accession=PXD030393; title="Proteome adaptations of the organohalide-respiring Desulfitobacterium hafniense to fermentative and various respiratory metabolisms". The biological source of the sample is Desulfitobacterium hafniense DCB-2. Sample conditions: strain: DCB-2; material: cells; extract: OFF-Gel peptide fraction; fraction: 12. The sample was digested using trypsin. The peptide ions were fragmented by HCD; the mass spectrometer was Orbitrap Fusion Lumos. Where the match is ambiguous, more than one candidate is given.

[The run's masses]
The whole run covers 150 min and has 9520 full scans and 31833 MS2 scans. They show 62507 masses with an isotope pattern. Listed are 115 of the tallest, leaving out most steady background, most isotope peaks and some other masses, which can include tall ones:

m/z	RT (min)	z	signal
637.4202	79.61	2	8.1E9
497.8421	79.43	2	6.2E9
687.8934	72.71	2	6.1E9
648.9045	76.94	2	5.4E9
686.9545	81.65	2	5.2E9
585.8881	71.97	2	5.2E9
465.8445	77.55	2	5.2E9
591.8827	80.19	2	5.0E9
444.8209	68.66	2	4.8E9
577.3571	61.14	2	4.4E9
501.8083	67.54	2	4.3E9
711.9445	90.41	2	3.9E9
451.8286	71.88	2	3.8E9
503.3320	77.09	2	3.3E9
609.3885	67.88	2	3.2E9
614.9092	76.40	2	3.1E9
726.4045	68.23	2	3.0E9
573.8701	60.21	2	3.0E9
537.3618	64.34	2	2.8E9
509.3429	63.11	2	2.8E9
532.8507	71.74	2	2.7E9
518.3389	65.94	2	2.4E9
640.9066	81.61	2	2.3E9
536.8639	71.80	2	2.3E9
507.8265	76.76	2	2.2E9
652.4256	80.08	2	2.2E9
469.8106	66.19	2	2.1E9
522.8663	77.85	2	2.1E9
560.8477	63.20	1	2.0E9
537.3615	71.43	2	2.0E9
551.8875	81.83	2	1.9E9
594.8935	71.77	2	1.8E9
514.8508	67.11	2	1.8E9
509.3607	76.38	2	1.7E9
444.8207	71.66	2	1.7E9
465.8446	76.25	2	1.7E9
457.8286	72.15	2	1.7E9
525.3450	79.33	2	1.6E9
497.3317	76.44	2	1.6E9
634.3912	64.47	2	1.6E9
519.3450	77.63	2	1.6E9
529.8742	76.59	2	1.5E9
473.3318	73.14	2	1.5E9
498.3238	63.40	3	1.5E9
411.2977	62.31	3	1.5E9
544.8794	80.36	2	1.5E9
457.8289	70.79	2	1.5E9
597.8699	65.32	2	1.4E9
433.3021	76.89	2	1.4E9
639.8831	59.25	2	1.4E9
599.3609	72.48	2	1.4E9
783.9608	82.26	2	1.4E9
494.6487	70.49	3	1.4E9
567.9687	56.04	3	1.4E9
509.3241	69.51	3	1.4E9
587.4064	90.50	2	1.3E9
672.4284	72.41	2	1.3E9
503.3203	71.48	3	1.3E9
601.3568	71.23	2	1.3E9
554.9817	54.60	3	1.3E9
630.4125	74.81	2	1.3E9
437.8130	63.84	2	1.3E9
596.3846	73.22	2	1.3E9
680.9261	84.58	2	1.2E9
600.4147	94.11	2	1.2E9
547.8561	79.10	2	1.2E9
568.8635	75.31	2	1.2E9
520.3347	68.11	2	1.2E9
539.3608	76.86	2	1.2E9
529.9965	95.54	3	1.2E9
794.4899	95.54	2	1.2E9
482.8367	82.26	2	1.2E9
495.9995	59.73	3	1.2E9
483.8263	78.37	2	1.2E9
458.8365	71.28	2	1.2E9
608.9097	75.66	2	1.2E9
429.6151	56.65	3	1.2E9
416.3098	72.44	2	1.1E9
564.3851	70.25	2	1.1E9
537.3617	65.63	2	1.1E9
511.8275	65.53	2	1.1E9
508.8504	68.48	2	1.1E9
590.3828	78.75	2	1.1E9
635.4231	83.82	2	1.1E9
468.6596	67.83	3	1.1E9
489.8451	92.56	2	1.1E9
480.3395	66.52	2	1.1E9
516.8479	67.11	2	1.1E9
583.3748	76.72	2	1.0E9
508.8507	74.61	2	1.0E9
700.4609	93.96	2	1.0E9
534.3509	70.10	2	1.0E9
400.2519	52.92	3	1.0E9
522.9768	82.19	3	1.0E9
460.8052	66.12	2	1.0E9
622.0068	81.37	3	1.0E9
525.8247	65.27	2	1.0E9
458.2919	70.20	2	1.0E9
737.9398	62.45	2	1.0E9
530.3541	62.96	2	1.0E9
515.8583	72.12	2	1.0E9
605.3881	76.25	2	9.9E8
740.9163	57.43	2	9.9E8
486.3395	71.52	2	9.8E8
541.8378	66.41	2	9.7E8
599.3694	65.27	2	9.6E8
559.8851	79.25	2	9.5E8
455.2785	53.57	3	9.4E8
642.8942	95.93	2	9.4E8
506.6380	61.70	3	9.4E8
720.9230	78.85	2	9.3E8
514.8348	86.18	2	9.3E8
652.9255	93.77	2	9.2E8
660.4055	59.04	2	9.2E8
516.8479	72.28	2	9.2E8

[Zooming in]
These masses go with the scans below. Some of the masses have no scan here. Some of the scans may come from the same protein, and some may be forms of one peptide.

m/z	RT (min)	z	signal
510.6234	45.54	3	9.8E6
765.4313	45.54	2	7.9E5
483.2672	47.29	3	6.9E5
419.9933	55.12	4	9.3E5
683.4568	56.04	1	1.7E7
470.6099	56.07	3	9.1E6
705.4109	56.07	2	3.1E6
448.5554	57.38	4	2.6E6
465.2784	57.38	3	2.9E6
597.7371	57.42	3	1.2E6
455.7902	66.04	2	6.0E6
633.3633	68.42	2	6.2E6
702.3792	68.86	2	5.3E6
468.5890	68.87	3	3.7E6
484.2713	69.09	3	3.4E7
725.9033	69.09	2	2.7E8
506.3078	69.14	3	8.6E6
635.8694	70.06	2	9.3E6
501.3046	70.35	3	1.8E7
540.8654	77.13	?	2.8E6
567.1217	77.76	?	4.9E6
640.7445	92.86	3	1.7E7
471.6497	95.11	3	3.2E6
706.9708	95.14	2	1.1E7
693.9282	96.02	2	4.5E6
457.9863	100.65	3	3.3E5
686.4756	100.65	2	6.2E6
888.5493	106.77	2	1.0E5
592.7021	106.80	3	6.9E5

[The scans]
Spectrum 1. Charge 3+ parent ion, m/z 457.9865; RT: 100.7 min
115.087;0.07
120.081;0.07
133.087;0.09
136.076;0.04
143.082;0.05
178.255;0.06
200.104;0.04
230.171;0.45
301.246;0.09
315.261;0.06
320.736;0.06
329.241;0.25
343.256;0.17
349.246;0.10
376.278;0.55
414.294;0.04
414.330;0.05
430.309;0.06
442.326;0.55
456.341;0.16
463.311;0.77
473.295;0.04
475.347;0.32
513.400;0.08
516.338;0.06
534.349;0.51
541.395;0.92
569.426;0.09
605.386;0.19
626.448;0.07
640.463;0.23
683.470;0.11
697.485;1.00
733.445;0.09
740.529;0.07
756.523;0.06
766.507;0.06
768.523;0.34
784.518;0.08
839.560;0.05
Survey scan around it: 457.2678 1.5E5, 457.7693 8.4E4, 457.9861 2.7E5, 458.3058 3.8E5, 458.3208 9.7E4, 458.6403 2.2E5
Suggested sequence: [+229.1629]-IILGGTIVK[+229.1629], confident, 99%
Protein: Cobalamin B12-binding domain protein (Dhaf_1605, B8FPC9)
Fragment annotation: 376.278 [y1], 475.347 [y2], 343.256 [b1], 456.341 [b2], 569.426 [b3], 626.448 [b4], 683.470 [b5], 784.518 [b6], 766.507 [b6-H2O], 315.261 [a1], 756.523 [a6], 230.171 [cleaved tag]
Likely interfering peptide: [+229.1629]-VIVVGAAASK[+229.1629], charge 3, m/z 458.31; its peaks: 442.326 [b2], 463.311 [y2], 534.349 [y3], 541.395 [b3], 605.386 [y4], 640.463 [b4], 697.485 [b5], 733.445 [y6], 768.523 [b6], 839.560 [b7]

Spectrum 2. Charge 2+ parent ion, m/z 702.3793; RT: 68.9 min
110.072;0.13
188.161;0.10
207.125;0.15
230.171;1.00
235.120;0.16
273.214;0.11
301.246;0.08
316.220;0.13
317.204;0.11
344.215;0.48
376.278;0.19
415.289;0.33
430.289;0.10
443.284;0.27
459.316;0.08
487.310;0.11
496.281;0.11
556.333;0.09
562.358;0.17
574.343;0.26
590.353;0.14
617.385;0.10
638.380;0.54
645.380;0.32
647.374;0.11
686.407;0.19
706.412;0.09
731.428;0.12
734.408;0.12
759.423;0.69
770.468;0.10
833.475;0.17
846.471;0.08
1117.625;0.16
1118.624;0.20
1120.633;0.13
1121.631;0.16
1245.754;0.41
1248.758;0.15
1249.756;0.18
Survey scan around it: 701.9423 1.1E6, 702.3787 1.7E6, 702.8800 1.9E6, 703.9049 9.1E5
Suggested sequence: [+229.1629]-NVFGSM[+15.9949]M[+15.9949]K[+229.1629], fairly confident, 85%
Protein: Cobalamin B12-binding domain protein (Dhaf_1605, B8FPC9)
Fragment annotation: 376.278 [y1], 344.215 [b1], 443.284 [b2], 590.353 [b3], 647.374 [b4], 734.408 [b5], 459.316 [y2-CH4SO], 316.220 [a1], 415.289 [a2], 562.358 [a3], 706.412 [a5], 230.171 [cleaved tag]

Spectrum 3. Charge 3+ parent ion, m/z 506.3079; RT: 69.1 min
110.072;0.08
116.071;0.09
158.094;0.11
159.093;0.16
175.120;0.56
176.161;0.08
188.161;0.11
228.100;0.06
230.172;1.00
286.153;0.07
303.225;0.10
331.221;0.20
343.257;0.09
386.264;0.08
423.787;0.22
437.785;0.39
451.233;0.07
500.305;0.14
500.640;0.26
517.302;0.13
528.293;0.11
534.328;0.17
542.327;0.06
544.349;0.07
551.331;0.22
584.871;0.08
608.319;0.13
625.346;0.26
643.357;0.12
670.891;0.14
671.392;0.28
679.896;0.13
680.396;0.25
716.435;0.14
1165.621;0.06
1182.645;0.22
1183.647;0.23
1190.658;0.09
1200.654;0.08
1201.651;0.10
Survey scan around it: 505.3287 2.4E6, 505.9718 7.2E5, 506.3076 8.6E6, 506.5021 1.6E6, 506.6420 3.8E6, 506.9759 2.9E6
Suggested sequence: [+229.1629]-TWK[+229.1629]P[+15.9949]NLQR, leaning, 70%
Protein: Large ribosomal subunit protein bL28 (rpmB, B8FS67), if the peptide is right
Fragment annotation: 175.120 [y1], 643.357 [y5], 331.221 [b1], 517.302 [b2], 437.785 [b3²⁺], 551.331 [b5²⁺], 158.094 [y1-NH3], 286.153 [y2-NH3], 542.327 [b5-H2O²⁺], 303.225 [a1], 500.305 [precursor-H2O³⁺], 159.093 [imm(W)], 230.172 [cleaved tag]

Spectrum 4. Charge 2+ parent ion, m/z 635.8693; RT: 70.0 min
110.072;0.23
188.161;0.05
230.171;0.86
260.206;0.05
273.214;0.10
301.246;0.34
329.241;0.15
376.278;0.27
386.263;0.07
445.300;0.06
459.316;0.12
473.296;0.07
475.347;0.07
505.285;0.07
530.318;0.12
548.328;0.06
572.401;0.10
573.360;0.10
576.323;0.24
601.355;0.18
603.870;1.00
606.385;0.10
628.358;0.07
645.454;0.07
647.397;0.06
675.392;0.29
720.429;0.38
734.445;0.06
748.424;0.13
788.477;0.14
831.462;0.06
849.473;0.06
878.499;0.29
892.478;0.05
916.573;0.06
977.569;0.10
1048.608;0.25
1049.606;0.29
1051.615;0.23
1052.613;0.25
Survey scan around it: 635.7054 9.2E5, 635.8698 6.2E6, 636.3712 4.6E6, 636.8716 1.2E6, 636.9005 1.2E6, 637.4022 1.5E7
Suggested sequence: [+229.1629]-VGSGAFM[+15.9949]K[+229.1629], confident, 99%
Protein: Pyrimidine-nucleoside phosphorylase (Dhaf_3447, B8FPN3)
Fragment annotation: 376.278 [y1], 329.241 [b1], 386.263 [b2], 473.296 [b3], 530.318 [b4], 601.355 [b5], 748.424 [b6], 459.316 [y2-CH4SO], 606.385 [y3-CH4SO], 734.445 [y5-CH4SO], 878.499 [y7-CH4SO], 831.462 [b7-CH4SO], 301.246 [a1], 445.300 [a3], 573.360 [a5], 720.429 [a6], 603.870 [precursor-CH4SO²⁺], 230.171 [cleaved tag]

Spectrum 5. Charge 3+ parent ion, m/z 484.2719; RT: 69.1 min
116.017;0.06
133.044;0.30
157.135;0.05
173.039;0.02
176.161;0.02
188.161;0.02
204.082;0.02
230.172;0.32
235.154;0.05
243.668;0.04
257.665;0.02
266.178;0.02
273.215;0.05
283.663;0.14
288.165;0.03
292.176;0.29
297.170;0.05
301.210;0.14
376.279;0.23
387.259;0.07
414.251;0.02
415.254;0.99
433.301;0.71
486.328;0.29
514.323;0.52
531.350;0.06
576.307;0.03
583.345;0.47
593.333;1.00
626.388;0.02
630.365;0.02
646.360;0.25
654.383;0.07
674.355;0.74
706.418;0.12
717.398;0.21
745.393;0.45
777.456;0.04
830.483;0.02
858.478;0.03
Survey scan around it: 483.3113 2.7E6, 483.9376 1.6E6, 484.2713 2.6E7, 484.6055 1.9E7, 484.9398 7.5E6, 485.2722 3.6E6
Suggested sequence: [+229.1629]-ANVC[+57.0215]AIC[+57.0215]GK[+229.1629], confident, 99%
Protein: Large ribosomal subunit protein bL28 (rpmB, B8FS67)
Fragment annotation: 376.279 [y1], 433.301 [y2], 593.333 [y3], 297.170 [y3²⁺], 706.418 [y4], 777.456 [y5], 301.210 [b1], 415.254 [b2], 514.323 [b3], 674.355 [b4], 745.393 [b5], 858.478 [b6], 576.307 [y3-NH3], 273.215 [a1], 387.259 [a2], 486.328 [a3], 646.360 [a4], 717.398 [a5], 830.483 [a6], 133.044 [imm(C(cam))], 230.172 [cleaved tag]

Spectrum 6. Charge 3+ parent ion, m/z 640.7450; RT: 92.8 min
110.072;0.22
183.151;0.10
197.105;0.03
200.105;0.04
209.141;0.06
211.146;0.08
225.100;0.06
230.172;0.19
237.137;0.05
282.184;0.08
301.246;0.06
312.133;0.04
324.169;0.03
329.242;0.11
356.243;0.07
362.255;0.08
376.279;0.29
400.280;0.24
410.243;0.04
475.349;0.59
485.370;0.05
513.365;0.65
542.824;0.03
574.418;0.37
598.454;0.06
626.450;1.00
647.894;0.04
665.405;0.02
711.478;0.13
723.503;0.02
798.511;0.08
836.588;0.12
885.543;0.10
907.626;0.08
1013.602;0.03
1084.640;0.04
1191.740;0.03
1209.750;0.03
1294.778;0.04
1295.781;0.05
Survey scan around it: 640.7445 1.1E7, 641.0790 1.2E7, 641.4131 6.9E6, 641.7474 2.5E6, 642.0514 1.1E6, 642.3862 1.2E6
Suggested sequence: [+229.1629]-VALIPIAQSSHVVK[+229.1629], confident, 99%
Protein: SAF domain protein (Dhaf_3274, B8G2E2)
Fragment annotation: 376.279 [y1], 475.349 [y2], 574.418 [y3], 711.478 [y4], 356.243 [y4²⁺], 798.511 [y5], 885.543 [y6], 1013.602 [y7], 1084.640 [y8], 542.824 [y8²⁺], 1294.778 [y10], 647.894 [y10²⁺], 329.242 [b1], 400.280 [b2], 513.365 [b3], 626.450 [b4], 723.503 [b5], 836.588 [b6], 907.626 [b7], 1209.750 [b10], 1191.740 [b10-H2O], 301.246 [a1], 485.370 [a3], 598.454 [a4], 183.151 [internal IP-CO], 197.105 [internal SH-CO], 200.105 [internal AQ], 209.141 [internal HV-CO], 211.146 [internal IP], 225.100 [internal SH], 237.137 [internal HV], 282.184 [internal PIA], 312.133 [internal SSH], 324.169 [internal SHV], 410.243 [internal PIAQ], 110.072 [imm(H)], 230.172 [cleaved tag], 1295.781 [y10 isotope]

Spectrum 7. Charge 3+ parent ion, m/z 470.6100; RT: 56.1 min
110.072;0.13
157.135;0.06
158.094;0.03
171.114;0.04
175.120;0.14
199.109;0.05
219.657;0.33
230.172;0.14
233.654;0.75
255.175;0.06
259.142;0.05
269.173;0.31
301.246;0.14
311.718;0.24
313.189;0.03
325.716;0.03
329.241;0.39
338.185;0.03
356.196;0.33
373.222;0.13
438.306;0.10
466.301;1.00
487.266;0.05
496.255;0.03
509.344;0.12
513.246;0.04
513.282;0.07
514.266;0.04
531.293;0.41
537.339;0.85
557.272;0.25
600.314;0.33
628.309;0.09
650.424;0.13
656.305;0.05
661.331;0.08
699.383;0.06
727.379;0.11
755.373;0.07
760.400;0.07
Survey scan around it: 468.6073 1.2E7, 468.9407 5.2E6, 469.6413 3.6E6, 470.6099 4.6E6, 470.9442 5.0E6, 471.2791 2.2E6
Suggested sequence: not identified

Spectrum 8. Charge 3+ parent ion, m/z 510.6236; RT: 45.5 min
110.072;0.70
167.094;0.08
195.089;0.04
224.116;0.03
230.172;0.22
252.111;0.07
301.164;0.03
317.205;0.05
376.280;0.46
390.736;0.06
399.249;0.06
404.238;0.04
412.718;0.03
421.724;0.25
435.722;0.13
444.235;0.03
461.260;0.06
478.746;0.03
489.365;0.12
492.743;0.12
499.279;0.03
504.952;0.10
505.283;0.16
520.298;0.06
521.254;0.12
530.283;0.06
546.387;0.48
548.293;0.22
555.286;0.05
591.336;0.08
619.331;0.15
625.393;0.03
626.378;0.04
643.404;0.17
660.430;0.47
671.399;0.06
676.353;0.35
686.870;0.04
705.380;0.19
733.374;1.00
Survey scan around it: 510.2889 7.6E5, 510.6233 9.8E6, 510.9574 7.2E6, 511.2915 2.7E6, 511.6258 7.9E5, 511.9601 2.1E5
Suggested sequence: [+229.1629]-SSGSAGGHNGIK[+229.1629], confident, 99%
Protein: Peptidyl-tRNA hydrolase (pth, B8FZA5)
Fragment annotation: 376.280 [y1], 489.365 [y2], 546.387 [y3], 660.430 [y4], 399.249 [y5²⁺], 317.205 [b1], 404.238 [b2], 461.260 [b3], 548.293 [b4], 619.331 [b5], 676.353 [b6], 733.374 [b7], 435.722 [b8²⁺], 492.743 [b9²⁺], 521.254 [b10²⁺], 643.404 [y4-NH3], 390.736 [y5-NH3²⁺], 530.283 [b4-H2O], 520.298 [a4], 591.336 [a5], 705.380 [a7], 504.952 [precursor-NH3³⁺], 167.094 [internal GH-CO], 195.089 [internal GH], 224.116 [internal HN-CO], 252.111 [internal HN], 110.072 [imm(H)], 230.172 [cleaved tag], 505.283 [precursor-NH3³⁺ isotope]

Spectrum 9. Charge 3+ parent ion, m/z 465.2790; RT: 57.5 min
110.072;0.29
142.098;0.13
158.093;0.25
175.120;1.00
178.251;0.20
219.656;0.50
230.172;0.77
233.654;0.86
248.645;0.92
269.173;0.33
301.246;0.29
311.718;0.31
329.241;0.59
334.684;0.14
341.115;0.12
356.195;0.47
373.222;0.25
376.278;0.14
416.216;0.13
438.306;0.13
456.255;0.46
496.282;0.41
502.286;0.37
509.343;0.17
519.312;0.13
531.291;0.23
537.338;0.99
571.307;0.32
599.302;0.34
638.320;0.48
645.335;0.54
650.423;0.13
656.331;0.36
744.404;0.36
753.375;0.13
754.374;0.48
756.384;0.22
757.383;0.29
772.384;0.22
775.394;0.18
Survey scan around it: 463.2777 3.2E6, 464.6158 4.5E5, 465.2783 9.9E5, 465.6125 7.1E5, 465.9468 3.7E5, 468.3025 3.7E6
Suggested sequence: [+229.1629]-VHAIVNGTPTR, confident, 99%
Protein: Large ribosomal subunit protein bL28 (rpmB, B8FS67)
Fragment annotation: 175.120 [y1], 373.222 [y3], 531.291 [y5], 645.335 [y6], 744.404 [y7], 329.241 [b1], 233.654 [b2²⁺], 537.338 [b3], 269.173 [b3²⁺], 650.423 [b4], 158.093 [y1-NH3], 356.195 [y3-NH3], 456.255 [y4-H2O], 301.246 [a1], 438.306 [a2], 509.343 [a3], 110.072 [imm(H)], 230.172 [cleaved tag]

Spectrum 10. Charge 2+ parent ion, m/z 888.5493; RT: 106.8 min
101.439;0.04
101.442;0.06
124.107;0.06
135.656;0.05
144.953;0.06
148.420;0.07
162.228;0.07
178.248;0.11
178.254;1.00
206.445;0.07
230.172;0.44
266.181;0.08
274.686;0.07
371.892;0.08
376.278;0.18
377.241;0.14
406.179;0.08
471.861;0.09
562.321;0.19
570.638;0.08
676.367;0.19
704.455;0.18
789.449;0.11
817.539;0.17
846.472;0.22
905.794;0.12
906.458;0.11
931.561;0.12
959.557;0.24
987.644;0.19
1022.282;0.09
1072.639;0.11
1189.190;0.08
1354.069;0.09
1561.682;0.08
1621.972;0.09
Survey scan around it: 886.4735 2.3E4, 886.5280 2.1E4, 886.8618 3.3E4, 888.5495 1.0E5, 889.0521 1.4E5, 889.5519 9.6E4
Suggested sequence: [+229.1629]-FGQNLGIISQIK[+229.1629], confident, 99%
Protein: Polyprenyl synthetase (Dhaf_3184, B8G1F2)
Fragment annotation: 376.278 [y1], 704.455 [y4], 817.539 [y5], 987.644 [y7], 377.241 [b1], 562.321 [b3], 676.367 [b4], 789.449 [b5], 846.472 [b6], 959.557 [b7], 1072.639 [b8], 931.561 [a7], 230.172 [cleaved tag]

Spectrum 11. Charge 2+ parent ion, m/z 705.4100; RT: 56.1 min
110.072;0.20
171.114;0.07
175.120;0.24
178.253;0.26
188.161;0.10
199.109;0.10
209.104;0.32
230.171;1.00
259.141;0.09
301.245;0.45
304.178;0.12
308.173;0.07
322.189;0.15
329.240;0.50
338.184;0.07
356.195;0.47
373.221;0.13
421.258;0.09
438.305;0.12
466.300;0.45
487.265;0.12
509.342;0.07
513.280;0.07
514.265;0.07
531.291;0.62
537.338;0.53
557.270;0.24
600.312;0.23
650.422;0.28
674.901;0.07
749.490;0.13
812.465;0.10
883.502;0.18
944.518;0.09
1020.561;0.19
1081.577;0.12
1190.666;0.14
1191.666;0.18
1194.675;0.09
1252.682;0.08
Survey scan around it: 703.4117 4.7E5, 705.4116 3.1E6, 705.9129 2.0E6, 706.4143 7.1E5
Suggested sequence: unassigned

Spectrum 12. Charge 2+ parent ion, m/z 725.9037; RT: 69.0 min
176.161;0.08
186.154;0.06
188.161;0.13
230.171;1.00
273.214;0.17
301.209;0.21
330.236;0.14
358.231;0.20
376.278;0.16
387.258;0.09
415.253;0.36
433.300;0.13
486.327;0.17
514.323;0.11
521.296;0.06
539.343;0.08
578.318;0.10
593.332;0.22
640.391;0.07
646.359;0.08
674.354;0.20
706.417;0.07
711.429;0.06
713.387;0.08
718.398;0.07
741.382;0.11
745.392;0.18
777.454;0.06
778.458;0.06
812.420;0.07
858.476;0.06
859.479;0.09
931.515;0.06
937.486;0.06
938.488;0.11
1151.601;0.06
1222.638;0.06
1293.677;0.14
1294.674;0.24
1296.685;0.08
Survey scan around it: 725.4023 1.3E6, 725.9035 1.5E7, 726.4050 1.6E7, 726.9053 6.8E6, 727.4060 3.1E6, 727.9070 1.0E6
The same neutral mass as scan 5, in a different charge state and at about the same time. Recurring here: scan 5's b4, b5, b6, y1, y2, y3, y4 and y5.
Suggested sequence: [+229.1629]-ANVC[+57.0215]AIC[+57.0215]GK[+229.1629], confident, 99%
Protein: Large ribosomal subunit protein bL28 (rpmB, B8FS67)
Fragment annotation: 376.278 [y1], 433.300 [y2], 593.332 [y3], 706.417 [y4], 777.454 [y5], 937.486 [y6], 301.209 [b1], 415.253 [b2], 514.323 [b3], 674.354 [b4], 745.392 [b5], 858.476 [b6], 273.214 [a1], 387.258 [a2], 486.327 [a3], 646.359 [a4], 230.171 [cleaved tag]

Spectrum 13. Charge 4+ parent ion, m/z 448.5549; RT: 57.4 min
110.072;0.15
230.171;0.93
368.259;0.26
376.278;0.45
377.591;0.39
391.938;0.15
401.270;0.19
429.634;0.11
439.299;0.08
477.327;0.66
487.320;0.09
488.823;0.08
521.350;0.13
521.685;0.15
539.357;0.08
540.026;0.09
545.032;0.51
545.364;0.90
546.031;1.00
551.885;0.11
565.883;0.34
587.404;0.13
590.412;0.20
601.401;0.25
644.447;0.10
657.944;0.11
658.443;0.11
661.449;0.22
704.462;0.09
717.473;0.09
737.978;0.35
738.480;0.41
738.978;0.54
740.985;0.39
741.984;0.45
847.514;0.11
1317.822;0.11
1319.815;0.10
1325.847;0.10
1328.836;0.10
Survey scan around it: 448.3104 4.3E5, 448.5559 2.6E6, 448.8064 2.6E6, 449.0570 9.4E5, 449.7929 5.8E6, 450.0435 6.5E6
Suggested sequence: [+229.1629]-K[+229.1629]K[+229.1629]GEALTK[+229.1629], confident, 99%
Protein: Pyrimidine-nucleoside phosphorylase (Dhaf_3447, B8FPN3)
Fragment annotation: 376.278 [y1], 477.327 [y2], 590.412 [y3], 661.449 [y4], 847.514 [y6], 565.883 [b4²⁺], 377.591 [b4³⁺], 601.401 [b5²⁺], 401.270 [b5³⁺], 657.944 [b6²⁺], 230.171 [cleaved tag], 658.443 [b6²⁺ isotope]

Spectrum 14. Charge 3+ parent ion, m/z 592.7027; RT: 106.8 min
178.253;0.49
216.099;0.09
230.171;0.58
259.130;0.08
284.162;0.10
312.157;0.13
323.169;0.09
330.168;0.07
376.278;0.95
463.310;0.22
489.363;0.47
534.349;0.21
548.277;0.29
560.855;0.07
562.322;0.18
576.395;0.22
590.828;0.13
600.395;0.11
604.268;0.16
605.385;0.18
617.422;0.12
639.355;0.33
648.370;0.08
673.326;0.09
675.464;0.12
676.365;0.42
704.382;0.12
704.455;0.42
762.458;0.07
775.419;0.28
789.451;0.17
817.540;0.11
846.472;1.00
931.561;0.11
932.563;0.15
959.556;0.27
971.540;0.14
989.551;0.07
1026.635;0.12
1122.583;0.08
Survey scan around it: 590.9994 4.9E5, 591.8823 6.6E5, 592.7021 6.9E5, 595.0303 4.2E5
Same neutral mass as scan 10, at another charge and at about the same time. The peaks in common include scan 10's b3, b4, b5, b6, b7, y1, y4 and y5.
Suggested sequence: [+229.1629]-FGQNLGIISQIK[+229.1629], confident, 99%
Protein: Polyprenyl synthetase (Dhaf_3184, B8G1F2)
Fragment annotation: 376.278 [y1], 489.363 [y2], 617.422 [y3], 704.455 [y4], 817.540 [y5], 562.322 [b3], 676.365 [b4], 789.451 [b5], 846.472 [b6], 959.556 [b7], 600.395 [y3-NH3], 648.370 [a4], 931.561 [a7], 216.099 [internal SQ], 230.171 [cleaved tag]

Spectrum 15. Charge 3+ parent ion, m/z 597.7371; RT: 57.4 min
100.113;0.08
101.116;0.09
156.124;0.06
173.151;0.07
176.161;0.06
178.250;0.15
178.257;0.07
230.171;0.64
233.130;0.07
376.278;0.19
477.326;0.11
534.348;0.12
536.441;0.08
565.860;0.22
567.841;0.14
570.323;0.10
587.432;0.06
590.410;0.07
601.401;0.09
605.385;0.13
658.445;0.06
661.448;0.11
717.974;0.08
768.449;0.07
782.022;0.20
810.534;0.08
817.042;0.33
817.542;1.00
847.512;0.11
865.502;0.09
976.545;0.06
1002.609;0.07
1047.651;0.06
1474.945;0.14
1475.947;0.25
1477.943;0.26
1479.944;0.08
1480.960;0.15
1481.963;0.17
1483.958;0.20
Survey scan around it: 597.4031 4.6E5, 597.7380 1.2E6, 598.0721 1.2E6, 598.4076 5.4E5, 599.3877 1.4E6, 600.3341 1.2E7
Same neutral mass as scan 13, in a different charge state and at about the same time. Recurring here: that scan's b5²⁺, y1, y2, y3, y4 and y6.
Suggested sequence: [+229.1629]-K[+229.1629]K[+229.1629]GEALTK[+229.1629], fairly confident, 90%
Protein: Pyrimidine-nucleoside phosphorylase (Dhaf_3447, B8FPN3)
Fragment annotation: 376.278 [y1], 477.326 [y2], 590.410 [y3], 661.448 [y4], 847.512 [y6], 587.432 [b1], 601.401 [b5²⁺], 230.171 [cleaved tag]

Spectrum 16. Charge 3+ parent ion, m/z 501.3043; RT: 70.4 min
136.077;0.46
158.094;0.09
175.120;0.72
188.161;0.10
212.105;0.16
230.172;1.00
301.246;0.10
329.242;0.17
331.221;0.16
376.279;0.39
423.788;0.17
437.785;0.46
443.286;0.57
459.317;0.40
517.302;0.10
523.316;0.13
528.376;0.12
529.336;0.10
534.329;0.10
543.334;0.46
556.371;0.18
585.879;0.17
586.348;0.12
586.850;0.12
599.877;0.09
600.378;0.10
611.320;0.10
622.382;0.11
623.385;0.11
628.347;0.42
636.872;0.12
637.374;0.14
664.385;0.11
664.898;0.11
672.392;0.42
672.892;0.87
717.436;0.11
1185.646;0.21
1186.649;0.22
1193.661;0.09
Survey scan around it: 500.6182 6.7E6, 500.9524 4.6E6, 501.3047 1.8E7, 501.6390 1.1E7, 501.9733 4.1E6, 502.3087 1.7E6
Suggested sequence: [+229.1629]-TWK[+229.1629]PNLQ[+0.9840]R, confident, 99%
Protein: Large ribosomal subunit protein bL28 (rpmB, B8FS67)
Fragment annotation: 175.120 [y1], 628.347 [y5], 586.348 [y7²⁺], 331.221 [b1], 517.302 [b2], 437.785 [b3²⁺], 543.334 [b5²⁺], 599.877 [b6²⁺], 158.094 [y1-NH3], 611.320 [y5-NH3], 534.329 [b5-H2O²⁺], 230.172 [cleaved tag], 586.850 [y7²⁺ isotope], 600.378 [b6²⁺ isotope]

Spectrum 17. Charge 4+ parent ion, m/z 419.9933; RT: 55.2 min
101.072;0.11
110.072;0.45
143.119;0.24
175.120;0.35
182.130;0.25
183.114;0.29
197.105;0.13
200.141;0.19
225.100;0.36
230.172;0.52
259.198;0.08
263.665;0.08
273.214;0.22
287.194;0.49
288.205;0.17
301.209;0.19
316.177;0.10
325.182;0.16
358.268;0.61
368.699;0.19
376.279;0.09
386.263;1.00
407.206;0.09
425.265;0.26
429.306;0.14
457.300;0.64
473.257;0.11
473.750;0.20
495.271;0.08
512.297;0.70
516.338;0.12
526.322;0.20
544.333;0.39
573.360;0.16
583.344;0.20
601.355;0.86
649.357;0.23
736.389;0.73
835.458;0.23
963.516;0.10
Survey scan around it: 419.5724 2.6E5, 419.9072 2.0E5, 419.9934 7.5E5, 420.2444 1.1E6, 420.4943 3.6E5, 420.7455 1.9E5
Suggested sequence: [+229.1629]-GVASGIQVSHSHIR, confident, 99%
Protein: Large ribosomal subunit protein bL28 (rpmB, B8FS67)
Fragment annotation: 175.120 [y1], 288.205 [y2], 425.265 [y3], 512.297 [y4], 649.357 [y5], 325.182 [y5²⁺], 736.389 [y6], 368.699 [y6²⁺], 835.458 [y7], 963.516 [y8], 287.194 [b1], 386.263 [b2], 457.300 [b3], 544.333 [b4], 601.355 [b5], 495.271 [y4-NH3], 316.177 [y5-H2O²⁺], 473.257 [y8-H2O²⁺], 473.750 [y8-NH3²⁺], 526.322 [b4-H2O], 583.344 [b5-H2O], 259.198 [a1], 358.268 [a2], 429.306 [a3], 516.338 [a4], 573.360 [a5], 197.105 [internal SH-CO], 225.100 [internal SH], 101.072 [imm(Q)], 110.072 [imm(H)], 230.172 [cleaved tag]

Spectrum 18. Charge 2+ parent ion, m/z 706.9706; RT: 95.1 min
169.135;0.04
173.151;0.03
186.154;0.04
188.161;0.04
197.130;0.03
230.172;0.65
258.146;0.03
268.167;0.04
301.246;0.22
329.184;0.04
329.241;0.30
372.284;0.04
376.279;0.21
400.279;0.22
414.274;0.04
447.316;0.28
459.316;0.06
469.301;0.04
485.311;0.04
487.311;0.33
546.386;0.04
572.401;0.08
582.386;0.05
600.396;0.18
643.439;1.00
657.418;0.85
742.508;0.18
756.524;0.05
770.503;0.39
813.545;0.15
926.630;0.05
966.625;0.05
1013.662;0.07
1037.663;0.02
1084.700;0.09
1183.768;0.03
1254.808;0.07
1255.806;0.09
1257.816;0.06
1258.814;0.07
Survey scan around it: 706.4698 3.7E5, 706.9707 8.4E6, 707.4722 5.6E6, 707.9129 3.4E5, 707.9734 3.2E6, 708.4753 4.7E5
Suggested sequence: [+229.1629]-VASLGIPVAK[+229.1629], confident, 99%
Protein: Pyrimidine-nucleoside phosphorylase (Dhaf_3447, B8FPN3)
Fragment annotation: 376.279 [y1], 447.316 [y2], 546.386 [y3], 643.439 [y4], 756.524 [y5], 813.545 [y6], 926.630 [y7], 1013.662 [y8], 1084.700 [y9], 329.241 [b1], 400.279 [b2], 487.311 [b3], 600.396 [b4], 657.418 [b5], 770.503 [b6], 966.625 [b8], 1037.663 [b9], 469.301 [b3-H2O], 582.386 [b4-H2O], 301.246 [a1], 372.284 [a2], 459.316 [a3], 572.401 [a4], 742.508 [a6], 169.135 [internal PV-CO], 197.130 [internal PV], 258.146 [internal SLG], 268.167 [internal GIP], 329.184 [internal ASLG], 230.172 [cleaved tag]

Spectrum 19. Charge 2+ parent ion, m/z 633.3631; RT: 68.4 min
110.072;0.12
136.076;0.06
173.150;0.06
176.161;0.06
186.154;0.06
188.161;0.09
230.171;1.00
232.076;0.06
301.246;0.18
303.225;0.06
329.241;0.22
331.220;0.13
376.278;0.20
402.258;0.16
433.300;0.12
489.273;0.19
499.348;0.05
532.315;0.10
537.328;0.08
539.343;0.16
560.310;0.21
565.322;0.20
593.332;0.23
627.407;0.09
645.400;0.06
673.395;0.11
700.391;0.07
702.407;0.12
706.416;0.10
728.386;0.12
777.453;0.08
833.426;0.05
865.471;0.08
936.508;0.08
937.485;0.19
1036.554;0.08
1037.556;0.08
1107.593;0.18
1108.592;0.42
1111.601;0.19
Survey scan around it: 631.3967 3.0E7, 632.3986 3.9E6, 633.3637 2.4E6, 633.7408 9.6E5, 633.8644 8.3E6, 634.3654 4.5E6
Compared with scan 12, the neutral mass is about 185.08 Da lighter. The peaks in common include that scan's y1, y2, y3, y4, y5 and y6. Shifted by that mass: scan 12's b3 to 329.241 (b1 here), b4 to 489.273 (b2 here), b5 to 560.310 (b3 here), b6 to 673.395 (b4 here).
Suggested sequence: [+229.1629]-VC[+57.0215]AIC[+57.0215]GK[+229.1629], confident, 99%
Protein: Large ribosomal subunit protein bL28 (rpmB, B8FS67)
Fragment annotation: 376.278 [y1], 433.300 [y2], 593.332 [y3], 706.416 [y4], 777.453 [y5], 937.485 [y6], 329.241 [b1], 489.273 [b2], 560.310 [b3], 673.395 [b4], 833.426 [b5], 301.246 [a1], 532.315 [a3], 645.400 [a4], 230.171 [cleaved tag]

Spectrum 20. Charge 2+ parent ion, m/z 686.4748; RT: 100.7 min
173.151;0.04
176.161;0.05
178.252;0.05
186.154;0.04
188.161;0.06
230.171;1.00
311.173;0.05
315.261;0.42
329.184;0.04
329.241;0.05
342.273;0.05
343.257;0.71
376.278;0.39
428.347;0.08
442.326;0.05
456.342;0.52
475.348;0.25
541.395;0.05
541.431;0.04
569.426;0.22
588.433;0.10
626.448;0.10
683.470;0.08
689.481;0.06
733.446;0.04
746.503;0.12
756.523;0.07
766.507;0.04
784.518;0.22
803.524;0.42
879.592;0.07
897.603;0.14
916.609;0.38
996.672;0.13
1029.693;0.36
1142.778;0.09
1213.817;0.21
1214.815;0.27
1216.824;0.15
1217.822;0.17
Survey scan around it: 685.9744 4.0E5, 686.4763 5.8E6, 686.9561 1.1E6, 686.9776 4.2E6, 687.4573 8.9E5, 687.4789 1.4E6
The same neutral mass as scan 1, at another charge and at about the same time. The peaks in common include that scan's b1, b2, b3, b4, b5, b6, y1 and y2.
Suggested sequence: [+229.1629]-IILGGTIVK[+229.1629], confident, 99%
Protein: Cobalamin B12-binding domain protein (Dhaf_1605, B8FPC9)
Fragment annotation: 376.278 [y1], 475.348 [y2], 588.433 [y3], 689.481 [y4], 746.503 [y5], 803.524 [y6], 916.609 [y7], 1029.693 [y8], 343.257 [b1], 456.342 [b2], 569.426 [b3], 626.448 [b4], 683.470 [b5], 784.518 [b6], 897.603 [b7], 996.672 [b8], 766.507 [b6-H2O], 879.592 [b7-H2O], 315.261 [a1], 428.347 [a2], 541.431 [a3], 756.523 [a6], 329.184 [internal LGGT], 230.171 [cleaved tag]

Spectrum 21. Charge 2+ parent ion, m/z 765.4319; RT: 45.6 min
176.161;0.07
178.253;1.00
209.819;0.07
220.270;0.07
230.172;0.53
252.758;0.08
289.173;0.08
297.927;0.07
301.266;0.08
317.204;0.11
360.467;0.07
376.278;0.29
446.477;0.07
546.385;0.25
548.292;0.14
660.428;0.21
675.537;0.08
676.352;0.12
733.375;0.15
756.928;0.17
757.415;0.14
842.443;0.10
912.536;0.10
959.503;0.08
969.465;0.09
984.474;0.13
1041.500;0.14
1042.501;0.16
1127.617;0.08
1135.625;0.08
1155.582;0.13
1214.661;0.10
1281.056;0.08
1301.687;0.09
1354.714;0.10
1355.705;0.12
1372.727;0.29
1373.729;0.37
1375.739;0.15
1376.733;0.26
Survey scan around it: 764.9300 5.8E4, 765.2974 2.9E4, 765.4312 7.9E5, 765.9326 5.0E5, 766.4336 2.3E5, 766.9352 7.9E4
The same neutral mass as scan 8, in a different charge state and at about the same time. The peaks in common include that scan's b1, b4, b6, b7, y1, y3 and y4.
Suggested sequence: [+229.1629]-SSGSAGGHNGIK[+229.1629], confident, 99%
Protein: Peptidyl-tRNA hydrolase (pth, B8FZA5)
Fragment annotation: 376.278 [y1], 546.385 [y3], 660.428 [y4], 317.204 [b1], 548.292 [b4], 676.352 [b6], 733.375 [b7], 984.474 [b9], 1041.500 [b10], 230.172 [cleaved tag], 1042.501 [b10 isotope]

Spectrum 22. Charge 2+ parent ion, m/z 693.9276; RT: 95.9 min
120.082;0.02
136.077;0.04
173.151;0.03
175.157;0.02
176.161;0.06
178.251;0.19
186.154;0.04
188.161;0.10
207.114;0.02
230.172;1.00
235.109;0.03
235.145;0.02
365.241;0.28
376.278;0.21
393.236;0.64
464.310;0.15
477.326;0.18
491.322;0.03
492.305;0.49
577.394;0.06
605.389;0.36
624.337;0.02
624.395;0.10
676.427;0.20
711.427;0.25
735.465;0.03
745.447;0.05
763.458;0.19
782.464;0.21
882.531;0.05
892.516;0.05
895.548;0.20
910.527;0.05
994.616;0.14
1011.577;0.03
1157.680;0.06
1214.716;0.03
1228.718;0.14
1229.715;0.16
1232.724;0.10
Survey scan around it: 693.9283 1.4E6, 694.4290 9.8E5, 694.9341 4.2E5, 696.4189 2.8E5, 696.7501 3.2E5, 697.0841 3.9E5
Suggested sequence: [+229.1629]-YVLASFTK[+229.1629], confident, 99%
Protein: Peptidyl-tRNA hydrolase (pth, B8FZA5)
Fragment annotation: 376.278 [y1], 477.326 [y2], 624.395 [y3], 711.427 [y4], 782.464 [y5], 895.548 [y6], 994.616 [y7], 393.236 [b1], 492.305 [b2], 605.389 [b3], 676.427 [b4], 763.458 [b5], 910.527 [b6], 1011.577 [b7], 745.447 [b5-H2O], 892.516 [b6-H2O], 365.241 [a1], 464.310 [a2], 577.394 [a3], 735.465 [a5], 882.531 [a6], 207.114 [internal SF-CO], 235.109 [internal SF], 120.082 [imm(F)], 136.077 [imm(Y)], 230.172 [cleaved tag]

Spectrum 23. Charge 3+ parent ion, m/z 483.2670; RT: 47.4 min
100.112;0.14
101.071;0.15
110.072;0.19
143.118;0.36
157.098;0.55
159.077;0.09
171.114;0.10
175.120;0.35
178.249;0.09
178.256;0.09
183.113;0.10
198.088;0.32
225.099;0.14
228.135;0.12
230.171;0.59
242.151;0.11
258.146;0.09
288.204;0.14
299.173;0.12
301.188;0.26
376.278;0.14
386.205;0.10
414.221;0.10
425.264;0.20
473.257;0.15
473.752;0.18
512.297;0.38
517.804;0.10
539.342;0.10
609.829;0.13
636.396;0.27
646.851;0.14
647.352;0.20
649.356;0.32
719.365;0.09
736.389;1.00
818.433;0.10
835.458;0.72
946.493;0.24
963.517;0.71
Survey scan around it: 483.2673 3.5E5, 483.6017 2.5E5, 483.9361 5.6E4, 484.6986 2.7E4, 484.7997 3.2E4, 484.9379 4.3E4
Against scan 17, this peptide measures about 229.16 Da lighter. Recurring here: that scan's y1, y2, y3, y4, y5, y6, y7 and y8. Moved by the same mass: scan 17's b2 to 157.098, b3 to 228.135.
Suggested sequence: GVASGIQVSHSHIR, confident, 99%
Protein: Large ribosomal subunit protein bL28 (rpmB, B8FS67)
Fragment annotation: 175.120 [y1], 288.204 [y2], 425.264 [y3], 512.297 [y4], 649.356 [y5], 736.389 [y6], 835.458 [y7], 963.517 [y8], 157.098 [b2], 228.135 [b3], 719.365 [y6-NH3], 818.433 [y7-NH3], 946.493 [y8-NH3], 473.257 [y8-H2O²⁺], 473.752 [y8-NH3²⁺], 143.118 [internal VA-CO], 159.077 [internal AS], 171.114 [internal VA], 225.099 [internal SH], 242.151 [internal IQ], 258.146 [internal VAS], 299.173 [internal GIQ], 386.205 [internal SGIQ], 101.071 [imm(Q)], 110.072 [imm(H)]

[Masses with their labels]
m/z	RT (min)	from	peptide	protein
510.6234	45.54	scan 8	[+229.1629]-SSGSAGGHNGIK[+229.1629]	pth
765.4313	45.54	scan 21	[+229.1629]-SSGSAGGHNGIK[+229.1629]	pth
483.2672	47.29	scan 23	GVASGIQVSHSHIR	rpmB
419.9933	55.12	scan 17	[+229.1629]-GVASGIQVSHSHIR	rpmB
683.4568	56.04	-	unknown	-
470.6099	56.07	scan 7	unknown	-
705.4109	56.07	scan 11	unknown	-
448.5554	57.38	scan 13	[+229.1629]-K[+229.1629]K[+229.1629]GEALTK[+229.1629]	Pyrimidine-nucleoside phosphorylase (B8FPN3)
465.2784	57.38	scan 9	[+229.1629]-VHAIVNGTPTR	rpmB
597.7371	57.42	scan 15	[+229.1629]-K[+229.1629]K[+229.1629]GEALTK[+229.1629]	Pyrimidine-nucleoside phosphorylase (B8FPN3)
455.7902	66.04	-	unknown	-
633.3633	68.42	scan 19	[+229.1629]-VC[+57.0215]AIC[+57.0215]GK[+229.1629]	rpmB
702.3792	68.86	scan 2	[+229.1629]-NVFGSM[+15.9949]M[+15.9949]K[+229.1629]	Cobalamin B12-binding domain protein (B8FPC9)
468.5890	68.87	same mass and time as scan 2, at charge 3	[+229.1629]-NVFGSM[+15.9949]M[+15.9949]K[+229.1629]	Cobalamin B12-binding domain protein (B8FPC9)
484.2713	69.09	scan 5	[+229.1629]-ANVC[+57.0215]AIC[+57.0215]GK[+229.1629]	rpmB
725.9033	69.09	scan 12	[+229.1629]-ANVC[+57.0215]AIC[+57.0215]GK[+229.1629]	rpmB
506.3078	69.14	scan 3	[+229.1629]-TWK[+229.1629]P[+15.9949]NLQR (uncertain)	rpmB, if the peptide is right
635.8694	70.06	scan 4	[+229.1629]-VGSGAFM[+15.9949]K[+229.1629]	Pyrimidine-nucleoside phosphorylase (B8FPN3)
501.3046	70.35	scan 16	[+229.1629]-TWK[+229.1629]PNLQ[+0.9840]R	rpmB
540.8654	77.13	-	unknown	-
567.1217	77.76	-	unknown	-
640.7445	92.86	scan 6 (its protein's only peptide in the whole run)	[+229.1629]-VALIPIAQSSHVVK[+229.1629]	SAF domain protein (B8G2E2) (rests on one peptide)
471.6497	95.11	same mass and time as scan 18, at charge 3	[+229.1629]-VASLGIPVAK[+229.1629]	Pyrimidine-nucleoside phosphorylase (B8FPN3)
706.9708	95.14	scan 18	[+229.1629]-VASLGIPVAK[+229.1629]	Pyrimidine-nucleoside phosphorylase (B8FPN3)
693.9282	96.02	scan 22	[+229.1629]-YVLASFTK[+229.1629]	pth
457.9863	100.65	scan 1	[+229.1629]-IILGGTIVK[+229.1629]	Cobalamin B12-binding domain protein (B8FPC9)
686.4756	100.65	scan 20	[+229.1629]-IILGGTIVK[+229.1629]	Cobalamin B12-binding domain protein (B8FPC9)
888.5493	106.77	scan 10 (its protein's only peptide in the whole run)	[+229.1629]-FGQNLGIISQIK[+229.1629]	Polyprenyl synthetase (B8G1F2) (rests on one peptide)
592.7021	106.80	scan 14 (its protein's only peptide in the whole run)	[+229.1629]-FGQNLGIISQIK[+229.1629]	Polyprenyl synthetase (B8G1F2) (rests on one peptide)

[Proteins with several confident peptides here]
- Scans 1, 2 and 20: 2 peptides of Cobalamin B12-binding domain protein (Dhaf_1605, B8FPC9). These scans cover residues 108-115 and 176-184 of its 212 residues.
- Scans 4, 13, 15 and 18: 3 peptides of Pyrimidine-nucleoside phosphorylase (Dhaf_3447, B8FPN3). These scans cover residues 11-18, 99-108 and 202-209 of its 430 residues.
- Scans 5, 9, 12, 16, 17, 19 and 23: 5 peptides of Large ribosomal subunit protein bL28 (rpmB, B8FS67). These scans cover residues 2-24 and 28-46 of its 63 residues. Scan 3 may belong here too.
- Scans 8, 21 and 22: 2 peptides of Peptidyl-tRNA hydrolase (pth, B8FZA5). These scans cover residues 103-114 and 144-151 of its 185 residues.